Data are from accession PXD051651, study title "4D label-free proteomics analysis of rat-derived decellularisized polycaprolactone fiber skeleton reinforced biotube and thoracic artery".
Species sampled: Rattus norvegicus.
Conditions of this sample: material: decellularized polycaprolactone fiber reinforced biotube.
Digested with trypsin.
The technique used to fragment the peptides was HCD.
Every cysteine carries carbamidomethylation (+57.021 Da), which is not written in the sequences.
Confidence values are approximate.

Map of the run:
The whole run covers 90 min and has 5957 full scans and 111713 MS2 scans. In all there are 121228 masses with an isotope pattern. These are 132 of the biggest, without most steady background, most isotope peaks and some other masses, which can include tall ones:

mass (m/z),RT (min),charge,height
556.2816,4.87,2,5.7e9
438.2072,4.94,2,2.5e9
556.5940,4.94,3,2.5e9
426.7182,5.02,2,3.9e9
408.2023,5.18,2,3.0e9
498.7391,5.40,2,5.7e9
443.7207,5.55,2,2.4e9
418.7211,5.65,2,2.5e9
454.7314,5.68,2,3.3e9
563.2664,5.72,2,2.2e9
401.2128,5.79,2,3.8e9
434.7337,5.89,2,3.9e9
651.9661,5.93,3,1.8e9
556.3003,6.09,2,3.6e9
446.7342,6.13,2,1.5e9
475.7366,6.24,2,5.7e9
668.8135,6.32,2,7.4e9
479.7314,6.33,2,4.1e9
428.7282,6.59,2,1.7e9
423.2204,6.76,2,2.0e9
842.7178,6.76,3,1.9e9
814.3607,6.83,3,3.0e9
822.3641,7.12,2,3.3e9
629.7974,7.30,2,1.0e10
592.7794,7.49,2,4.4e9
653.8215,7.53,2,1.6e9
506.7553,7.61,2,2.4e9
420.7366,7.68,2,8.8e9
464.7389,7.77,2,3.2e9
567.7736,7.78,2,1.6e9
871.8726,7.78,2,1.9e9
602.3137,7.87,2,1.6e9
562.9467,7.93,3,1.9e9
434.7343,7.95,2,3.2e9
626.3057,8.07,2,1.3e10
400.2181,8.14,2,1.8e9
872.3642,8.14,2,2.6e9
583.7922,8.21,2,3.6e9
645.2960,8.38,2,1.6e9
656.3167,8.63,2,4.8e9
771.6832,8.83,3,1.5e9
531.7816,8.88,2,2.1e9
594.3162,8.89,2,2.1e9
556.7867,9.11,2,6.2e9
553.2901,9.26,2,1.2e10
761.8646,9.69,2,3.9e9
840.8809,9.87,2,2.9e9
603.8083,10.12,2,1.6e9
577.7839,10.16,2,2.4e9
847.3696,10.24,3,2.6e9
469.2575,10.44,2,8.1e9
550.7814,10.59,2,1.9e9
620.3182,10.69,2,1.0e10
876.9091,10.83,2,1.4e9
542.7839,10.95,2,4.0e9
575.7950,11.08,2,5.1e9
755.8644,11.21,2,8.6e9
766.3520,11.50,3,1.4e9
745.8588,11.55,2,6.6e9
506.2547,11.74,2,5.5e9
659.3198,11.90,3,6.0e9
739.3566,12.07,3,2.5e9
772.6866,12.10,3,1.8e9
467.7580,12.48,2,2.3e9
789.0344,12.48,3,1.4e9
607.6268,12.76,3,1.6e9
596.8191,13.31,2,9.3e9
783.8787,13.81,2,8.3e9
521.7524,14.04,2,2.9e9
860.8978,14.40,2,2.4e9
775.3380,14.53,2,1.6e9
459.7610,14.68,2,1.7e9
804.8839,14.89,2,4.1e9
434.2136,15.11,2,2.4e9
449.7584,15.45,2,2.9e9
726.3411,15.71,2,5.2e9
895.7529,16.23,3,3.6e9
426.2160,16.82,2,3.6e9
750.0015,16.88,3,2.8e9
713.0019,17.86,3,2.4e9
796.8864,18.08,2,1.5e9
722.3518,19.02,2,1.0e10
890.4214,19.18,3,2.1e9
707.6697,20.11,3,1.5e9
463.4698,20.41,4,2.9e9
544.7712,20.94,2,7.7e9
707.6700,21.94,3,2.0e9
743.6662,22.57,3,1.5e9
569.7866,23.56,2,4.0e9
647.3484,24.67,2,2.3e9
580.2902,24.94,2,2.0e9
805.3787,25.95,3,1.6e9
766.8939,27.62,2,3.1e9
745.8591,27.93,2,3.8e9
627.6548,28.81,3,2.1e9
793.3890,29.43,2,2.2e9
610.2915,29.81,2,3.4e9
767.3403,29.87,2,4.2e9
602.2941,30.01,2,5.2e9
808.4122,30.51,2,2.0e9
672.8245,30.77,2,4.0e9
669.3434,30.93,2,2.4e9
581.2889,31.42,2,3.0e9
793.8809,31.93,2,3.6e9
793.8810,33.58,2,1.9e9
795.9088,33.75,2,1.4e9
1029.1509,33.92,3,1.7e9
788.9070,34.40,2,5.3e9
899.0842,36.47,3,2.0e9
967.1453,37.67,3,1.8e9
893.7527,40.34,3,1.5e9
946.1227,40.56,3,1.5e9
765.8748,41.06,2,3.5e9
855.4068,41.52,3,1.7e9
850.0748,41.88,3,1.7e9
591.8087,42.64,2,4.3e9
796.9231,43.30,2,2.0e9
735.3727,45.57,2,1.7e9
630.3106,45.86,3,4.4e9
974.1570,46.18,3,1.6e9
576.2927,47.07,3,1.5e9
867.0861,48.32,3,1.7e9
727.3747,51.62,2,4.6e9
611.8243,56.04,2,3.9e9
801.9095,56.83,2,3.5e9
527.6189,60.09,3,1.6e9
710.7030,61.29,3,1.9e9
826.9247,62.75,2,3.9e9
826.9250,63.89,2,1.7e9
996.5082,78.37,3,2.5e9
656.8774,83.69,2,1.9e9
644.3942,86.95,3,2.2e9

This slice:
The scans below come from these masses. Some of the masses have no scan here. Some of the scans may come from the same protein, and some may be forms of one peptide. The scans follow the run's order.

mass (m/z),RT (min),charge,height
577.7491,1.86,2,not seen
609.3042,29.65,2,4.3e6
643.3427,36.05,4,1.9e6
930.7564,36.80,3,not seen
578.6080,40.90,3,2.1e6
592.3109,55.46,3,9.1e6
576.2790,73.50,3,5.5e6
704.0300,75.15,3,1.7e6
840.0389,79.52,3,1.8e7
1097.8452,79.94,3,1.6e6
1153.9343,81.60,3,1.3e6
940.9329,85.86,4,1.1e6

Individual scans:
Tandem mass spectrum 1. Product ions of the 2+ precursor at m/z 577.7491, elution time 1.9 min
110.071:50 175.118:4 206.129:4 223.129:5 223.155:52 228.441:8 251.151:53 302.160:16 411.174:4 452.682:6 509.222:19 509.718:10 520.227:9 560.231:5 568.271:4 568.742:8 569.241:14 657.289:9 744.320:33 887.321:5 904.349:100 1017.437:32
Annotated peaks: imm. H = 110.071 | y1 = 175.118 | a2 = 223.155 | b2 = 251.151 | y7^2+ = 452.682 | y8^2+ = 509.222 | y4 = 520.227 | parent-H2O^2+ = 568.742 | parent-NH3^2+ = 569.241 | y5 = 657.289 | y6 = 744.320 | y7-NH3 = 887.321 | y7 = 904.349 | y8 = 1017.437
Best candidate: HLCSHGQCR - 99%
Source protein: Latent-transforming growth factor beta-binding protein 1 (Ltbp1, Q00918)

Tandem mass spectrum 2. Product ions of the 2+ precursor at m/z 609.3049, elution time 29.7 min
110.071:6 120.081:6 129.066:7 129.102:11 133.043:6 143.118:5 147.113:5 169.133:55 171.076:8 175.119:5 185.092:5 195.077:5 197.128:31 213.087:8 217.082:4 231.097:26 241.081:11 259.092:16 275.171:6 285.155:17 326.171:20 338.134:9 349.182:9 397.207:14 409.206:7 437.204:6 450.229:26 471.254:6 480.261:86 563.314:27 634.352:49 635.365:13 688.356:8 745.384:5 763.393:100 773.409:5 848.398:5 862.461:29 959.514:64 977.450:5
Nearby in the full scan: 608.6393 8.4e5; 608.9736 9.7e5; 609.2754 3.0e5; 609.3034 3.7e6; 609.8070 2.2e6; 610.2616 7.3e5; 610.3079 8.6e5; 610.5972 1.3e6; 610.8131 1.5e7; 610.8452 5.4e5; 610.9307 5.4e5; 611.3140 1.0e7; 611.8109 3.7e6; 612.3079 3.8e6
Annotated peaks: int PV-CO = 169.133 | y1 = 175.119 | int PV = 197.128 | a2 = 231.097 | b2-H2O = 241.081 | b2 = 259.092 | int EPV = 326.171 | b3-H2O = 338.134 | y3 = 349.182 | int PVEA = 397.207 | b4-H2O = 437.204 | y4 = 450.229 | y9-H2O^2+ = 471.254 | y9^2+ = 480.261 | y5 = 563.314 | y6 = 634.352 | y7-H2O = 745.384 | y7 = 763.393 | y8 = 862.461 | y9 = 959.514
Best candidate: EEPVEALTSSR - 99%
Source protein: Latent-transforming growth factor beta-binding protein 1 (Ltbp1, Q00918)

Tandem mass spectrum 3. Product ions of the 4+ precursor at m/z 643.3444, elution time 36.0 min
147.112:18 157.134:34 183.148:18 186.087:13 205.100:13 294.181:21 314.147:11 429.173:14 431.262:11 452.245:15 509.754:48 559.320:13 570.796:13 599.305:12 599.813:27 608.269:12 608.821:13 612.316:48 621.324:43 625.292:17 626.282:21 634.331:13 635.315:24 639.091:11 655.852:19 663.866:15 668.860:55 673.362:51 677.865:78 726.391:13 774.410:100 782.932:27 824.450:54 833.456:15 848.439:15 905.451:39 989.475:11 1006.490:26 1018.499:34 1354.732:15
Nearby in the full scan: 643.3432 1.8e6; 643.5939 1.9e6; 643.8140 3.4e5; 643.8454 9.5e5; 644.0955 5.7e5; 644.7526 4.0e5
Annotated peaks: y1 = 147.112 | a2 = 157.134 | int QG = 186.087 | int QQG = 314.147 | y4 = 431.262 | b13^3+ = 452.245 | y5 = 559.320 | b11^2+ = 570.796 | y11-H2O^2+ = 599.813 | y11^2+ = 608.821 | b12-H2O^2+ = 612.316 | b12^2+ = 621.324 | parent-NH3^4+ = 639.091 | b13-H2O^2+ = 668.860 | y6 = 673.362 | b13^2+ = 677.865 | b14^2+ = 726.391 | y7 = 774.410 | b15^2+ = 782.932 | b16-H2O^2+ = 824.450 | b16^2+ = 833.456 | y8 = 905.451 | y9-NH3 = 989.475 | y9 = 1006.490 | b13 = 1354.732
Best candidate: ALGSHVIHSTHTLPLTMTNQQGVK - 90%
Source protein: Latent-transforming growth factor beta-binding protein 1 (Ltbp1, Q00918)

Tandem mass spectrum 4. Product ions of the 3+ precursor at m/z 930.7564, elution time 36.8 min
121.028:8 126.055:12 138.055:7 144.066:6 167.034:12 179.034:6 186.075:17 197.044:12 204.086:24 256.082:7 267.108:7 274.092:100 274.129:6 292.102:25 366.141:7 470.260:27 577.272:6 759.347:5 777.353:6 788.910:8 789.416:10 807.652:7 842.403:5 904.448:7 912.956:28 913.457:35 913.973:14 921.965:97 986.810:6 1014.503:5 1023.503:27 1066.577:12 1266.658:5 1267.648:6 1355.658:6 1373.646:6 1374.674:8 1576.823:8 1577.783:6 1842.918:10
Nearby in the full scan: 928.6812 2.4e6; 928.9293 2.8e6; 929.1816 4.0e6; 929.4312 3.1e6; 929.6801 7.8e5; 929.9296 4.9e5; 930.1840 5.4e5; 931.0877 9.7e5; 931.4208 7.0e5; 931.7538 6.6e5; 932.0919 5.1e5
Annotated peaks: nothing assigned
Best candidate: unknown

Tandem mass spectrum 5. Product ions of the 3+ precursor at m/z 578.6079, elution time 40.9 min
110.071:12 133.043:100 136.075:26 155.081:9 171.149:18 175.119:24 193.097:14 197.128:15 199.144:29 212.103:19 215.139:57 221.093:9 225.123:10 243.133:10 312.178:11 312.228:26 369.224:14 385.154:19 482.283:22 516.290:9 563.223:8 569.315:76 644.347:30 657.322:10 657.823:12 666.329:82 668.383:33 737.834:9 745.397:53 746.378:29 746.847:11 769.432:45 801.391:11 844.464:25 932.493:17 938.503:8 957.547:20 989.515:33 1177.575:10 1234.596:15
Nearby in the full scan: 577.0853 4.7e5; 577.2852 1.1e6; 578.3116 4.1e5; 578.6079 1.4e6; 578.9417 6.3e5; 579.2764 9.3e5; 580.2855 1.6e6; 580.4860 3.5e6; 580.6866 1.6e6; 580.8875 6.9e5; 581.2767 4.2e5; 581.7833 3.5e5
Annotated peaks: imm. H = 110.071 | imm. C(cam) = 133.043 | imm. Y = 136.075 | int PG = 155.081 | y1 = 175.119 | int GY-CO = 193.097 | int PGG = 212.103 | a2 = 215.139 | int GY = 221.093 | b2-H2O = 225.123 | b2 = 243.133 | y2 = 312.178 | b3-H2O = 385.154 | y4 = 482.283 | int PGGMGY = 563.223 | y5 = 569.315 | y13-H2O^2+ = 657.322 | y13-H2O^2+ M+1 = 657.823 | y13^2+ = 666.329 | y6 = 668.383 | y14-NH3^2+ = 737.834 | y7 = 769.432 | y8 = 932.493 | y9 = 989.515 | y11 = 1177.575 | y12 = 1234.596
Best candidate: EICPGGMGYTVSGIHR - 99%
Source protein: Latent-transforming growth factor beta-binding protein 1 (Ltbp1, Q00918)
Probable co-eluting peptide: VVLVTGAGGGLGR, charge 2, m/z 578.35; its peaks: b2 = 199.144 | b3 = 312.228 | y6 = 516.290 | y8 = 644.347 | y9 = 745.397 | y10 = 844.464 | y11 = 957.547

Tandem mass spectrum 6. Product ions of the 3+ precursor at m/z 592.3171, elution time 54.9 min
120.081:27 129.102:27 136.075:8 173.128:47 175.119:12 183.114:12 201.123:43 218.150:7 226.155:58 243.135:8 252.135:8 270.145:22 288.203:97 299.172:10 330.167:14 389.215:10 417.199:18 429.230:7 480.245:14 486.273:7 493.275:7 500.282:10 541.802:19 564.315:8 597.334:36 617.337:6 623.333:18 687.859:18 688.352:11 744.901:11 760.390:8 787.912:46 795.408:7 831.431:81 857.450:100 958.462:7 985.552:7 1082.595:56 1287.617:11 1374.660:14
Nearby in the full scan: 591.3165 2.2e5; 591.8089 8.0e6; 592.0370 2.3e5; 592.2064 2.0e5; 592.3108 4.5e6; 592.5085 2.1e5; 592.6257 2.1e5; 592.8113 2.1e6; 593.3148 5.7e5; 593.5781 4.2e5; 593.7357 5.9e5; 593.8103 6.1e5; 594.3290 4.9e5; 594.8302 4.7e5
Annotated peaks: imm. Y = 136.075 | a2 = 173.128 | y1 = 175.119 | b2-H2O = 183.114 | b2 = 201.123 | int PK = 226.155 | int LE = 243.135 | b3-H2O = 270.145 | y2 = 288.203 | y5^2+ = 299.172 | int SLE = 330.167 | int YPK = 389.215 | int SSLE = 417.199 | y7^2+ = 429.230 | int YPKP = 486.273 | y8^2+ = 493.275 | y4 = 500.282 | y9^2+ = 541.802 | y5 = 597.334 | y10^2+ = 623.333 | y11^2+ = 687.859 | y6 = 760.390 | y13^2+ = 787.912 | y14^2+ = 831.431 | y7 = 857.450 | y8 = 985.552 | y9 = 1082.595
Best candidate: ISSLEYPKPYPPDLR - 99%
Source protein: Complement C1r subcomponent (C1r, B5DEH7)

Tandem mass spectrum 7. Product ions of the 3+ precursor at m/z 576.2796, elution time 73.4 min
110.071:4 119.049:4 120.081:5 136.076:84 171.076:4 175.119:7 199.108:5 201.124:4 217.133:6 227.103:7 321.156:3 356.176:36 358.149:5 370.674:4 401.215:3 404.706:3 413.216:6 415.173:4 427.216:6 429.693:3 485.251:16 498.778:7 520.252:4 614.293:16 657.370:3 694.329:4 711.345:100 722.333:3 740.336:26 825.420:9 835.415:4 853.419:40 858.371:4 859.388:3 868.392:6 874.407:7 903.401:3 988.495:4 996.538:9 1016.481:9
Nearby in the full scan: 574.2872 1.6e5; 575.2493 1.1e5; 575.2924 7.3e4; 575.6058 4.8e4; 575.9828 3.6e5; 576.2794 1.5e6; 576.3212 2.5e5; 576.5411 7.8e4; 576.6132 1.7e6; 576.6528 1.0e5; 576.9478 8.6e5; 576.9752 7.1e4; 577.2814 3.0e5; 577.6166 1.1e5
Annotated peaks: imm. H = 110.071 | imm. F = 120.081 | imm. Y = 136.076 | y1 = 175.119 | int PE-CO = 199.108 | int PE = 227.103 | y2-NH3 = 321.156 | y5^2+ = 356.176 | b3 = 358.149 | b7^2+ = 370.674 | b4 = 415.173 | b8^2+ = 427.216 | y3 = 485.251 | y4 = 614.293 | y5 = 711.345 | b7 = 740.336 | a8 = 825.420 | b8 = 853.419 | y6 = 874.407 | b9 = 1016.481
Best candidate: GYHGPLDLYPEFYR - 99%
Source protein: Mannosyltransferase (Alg9, A0ABK0LJG1)

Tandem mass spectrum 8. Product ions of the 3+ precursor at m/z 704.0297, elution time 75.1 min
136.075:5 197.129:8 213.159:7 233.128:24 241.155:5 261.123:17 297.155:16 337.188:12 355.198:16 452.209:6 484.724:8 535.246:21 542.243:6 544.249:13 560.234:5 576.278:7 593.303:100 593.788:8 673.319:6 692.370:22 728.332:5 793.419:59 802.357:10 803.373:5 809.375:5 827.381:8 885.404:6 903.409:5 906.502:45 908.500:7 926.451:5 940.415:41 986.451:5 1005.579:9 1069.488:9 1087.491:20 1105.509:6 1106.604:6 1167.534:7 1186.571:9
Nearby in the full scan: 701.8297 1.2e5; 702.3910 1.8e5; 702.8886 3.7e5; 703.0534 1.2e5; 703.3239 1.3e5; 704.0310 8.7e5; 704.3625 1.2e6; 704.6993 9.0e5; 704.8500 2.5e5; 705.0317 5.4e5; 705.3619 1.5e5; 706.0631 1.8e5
Annotated peaks: imm. Y = 136.075 | int VP = 197.129 | int VI = 213.159 | a2 = 233.128 | b2 = 261.123 | y5^2+ = 297.155 | int VPTG = 355.198 | int PSDLE = 542.243 | b5 = 560.234 | y5-NH3 = 576.278 | y5 = 593.303 | b6 = 673.319 | y6 = 692.370 | y7 = 793.419 | b7 = 802.357 | b8-H2O = 885.404 | b8 = 903.409 | y8 = 906.502 | b9-H2O = 986.451 | y9 = 1005.579 | b10-H2O = 1087.491 | b10 = 1105.509 | b11-H2O = 1186.571
Best candidate: PYPSDLETTTVITVPTGYR - 99%
Source protein: Complement C1r subcomponent (C1r, B5DEH7)

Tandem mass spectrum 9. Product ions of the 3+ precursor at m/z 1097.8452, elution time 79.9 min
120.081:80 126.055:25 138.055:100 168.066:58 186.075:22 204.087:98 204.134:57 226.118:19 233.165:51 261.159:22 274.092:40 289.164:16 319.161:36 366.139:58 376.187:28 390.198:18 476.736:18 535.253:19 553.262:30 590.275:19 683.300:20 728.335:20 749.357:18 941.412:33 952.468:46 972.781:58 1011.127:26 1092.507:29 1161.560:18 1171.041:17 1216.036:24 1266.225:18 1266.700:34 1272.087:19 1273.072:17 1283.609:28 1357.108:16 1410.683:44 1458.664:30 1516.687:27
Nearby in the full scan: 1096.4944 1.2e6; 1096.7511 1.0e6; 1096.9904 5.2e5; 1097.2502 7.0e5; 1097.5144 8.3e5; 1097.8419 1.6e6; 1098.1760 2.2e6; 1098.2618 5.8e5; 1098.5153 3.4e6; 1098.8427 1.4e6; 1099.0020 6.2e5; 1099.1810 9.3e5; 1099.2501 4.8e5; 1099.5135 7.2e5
Annotated peaks: imm. F = 120.081 | y2 = 204.134 | a2 = 233.165 | b2 = 261.159 | y3 = 319.161 | b3 = 376.187 | y4 = 390.198 | y5 = 553.262 | b6 = 749.357 | b15^2+ = 941.412 | y24^3+ = 972.781 | y25^3+ = 1011.127 | y21^2+ = 1272.087 | y12 = 1410.683 | y24^2+ = 1458.664
Best candidate: FLDPFEIDDHQQVHCPYDQLQIYAN(+0.98)GK - 90%
Source protein: Complement C1r subcomponent (C1r, B5DEH7)

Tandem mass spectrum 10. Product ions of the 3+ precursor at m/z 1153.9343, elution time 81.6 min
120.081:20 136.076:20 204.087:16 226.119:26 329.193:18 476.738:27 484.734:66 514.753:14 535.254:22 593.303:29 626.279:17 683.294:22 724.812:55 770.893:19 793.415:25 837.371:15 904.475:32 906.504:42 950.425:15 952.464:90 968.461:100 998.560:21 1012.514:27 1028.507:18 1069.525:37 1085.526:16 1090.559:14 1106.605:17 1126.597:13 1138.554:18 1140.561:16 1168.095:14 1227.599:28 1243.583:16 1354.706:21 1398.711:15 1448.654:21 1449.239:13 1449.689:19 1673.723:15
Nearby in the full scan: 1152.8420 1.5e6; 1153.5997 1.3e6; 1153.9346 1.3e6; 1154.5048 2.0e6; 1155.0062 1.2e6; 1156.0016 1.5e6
Annotated peaks: imm. Y = 136.076 | y5 = 593.303 | y7 = 793.415 | y8 = 906.504 | y10 = 1106.605 | y21^2+ = 1168.095 | y24^2+ = 1354.706
Best candidate: LYGEVTSPLYPKPYPSDLETTTVITVPTGYR at M+2 - 60%
Source protein: Complement C1r subcomponent (C1r, B5DEH7), if the peptide is right

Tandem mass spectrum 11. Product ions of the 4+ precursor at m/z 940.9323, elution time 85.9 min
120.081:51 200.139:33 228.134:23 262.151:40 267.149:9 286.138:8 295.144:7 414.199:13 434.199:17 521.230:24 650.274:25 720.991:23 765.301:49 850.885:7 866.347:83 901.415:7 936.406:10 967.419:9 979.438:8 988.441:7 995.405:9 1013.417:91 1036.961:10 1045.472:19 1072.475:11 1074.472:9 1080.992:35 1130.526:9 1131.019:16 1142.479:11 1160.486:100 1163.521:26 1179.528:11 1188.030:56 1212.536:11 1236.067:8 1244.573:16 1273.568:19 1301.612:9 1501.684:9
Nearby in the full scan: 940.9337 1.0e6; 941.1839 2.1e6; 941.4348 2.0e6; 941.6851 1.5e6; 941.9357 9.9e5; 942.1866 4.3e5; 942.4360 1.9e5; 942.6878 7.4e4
Annotated peaks: imm. F = 120.081 | a2 = 200.139 | b2 = 228.134 | y2 = 262.151 | int FF-CO = 267.149 | int AVD = 286.138 | int FF = 295.144 | b4 = 414.199 | y4 = 434.199 | y5 = 521.230 | y6 = 650.274 | y7 = 765.301 | b15^2+ = 850.885 | y8 = 866.347 | b16^2+ = 901.415 | b17-NH3^2+ = 936.406 | b18-H2O^2+ = 979.438 | b18^2+ = 988.441 | y9-H2O = 995.405 | y9 = 1013.417 | b19-NH3^2+ = 1036.961 | b19^2+ = 1045.472 | b20-NH3^2+ = 1072.475 | b20^2+ = 1080.992 | b21^2+ = 1130.526 | b21^2+ M+1 = 1131.019 | y10-H2O = 1142.479 | y10 = 1160.486 | b10 = 1163.521 | b22-NH3^2+ = 1179.528 | b22^2+ = 1188.030 | b23-NH3^2+ = 1236.067 | b23^2+ = 1244.573 | y11 = 1273.568 | y13 = 1501.684
Best candidate: NLGEFCGTQRPPDLDTSSNAVDLLFFTDESGDSR - 99%
Source protein: Complement C1r subcomponent (C1r, B5DEH7)

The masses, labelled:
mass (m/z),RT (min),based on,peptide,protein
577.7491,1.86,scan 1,HLCSHGQCR,Ltbp1
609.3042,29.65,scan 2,EEPVEALTSSR,Ltbp1
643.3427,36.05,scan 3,ALGSHVIHSTHTLPLTMTNQQGVK,Ltbp1
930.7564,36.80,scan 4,not assigned,-
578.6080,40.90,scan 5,EICPGGMGYTVSGIHR,Ltbp1
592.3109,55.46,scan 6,ISSLEYPKPYPPDLR,C1r
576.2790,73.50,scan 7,GYHGPLDLYPEFYR,Alg9
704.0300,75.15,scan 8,PYPSDLETTTVITVPTGYR,C1r
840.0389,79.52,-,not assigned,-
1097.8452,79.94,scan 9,FLDPFEIDDHQQVHCPYDQLQIYAN(+0.98)GK,C1r
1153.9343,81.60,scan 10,LYGEVTSPLYPKPYPSDLETTTVITVPTGYR at M+2 (uncertain),"C1r, if the peptide is right"
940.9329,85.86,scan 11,NLGEFCGTQRPPDLDTSSNAVDLLFFTDESGDSR,C1r

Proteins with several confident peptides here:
- Scans 1, 2, 3 and 5: 4 peptides of Latent-transforming growth factor beta-binding protein 1 (Ltbp1, Q00918). These scans cover residues 444-467, 719-734, 770-780 and 1120-1128 of its 1712 residues.
- Scans 6, 8, 9 and 11: 4 peptides of Complement C1r subcomponent (C1r, B5DEH7). These scans cover residues 37-55, 205-219 and 236-296 of its 707 residues. Scan 10 may belong here too.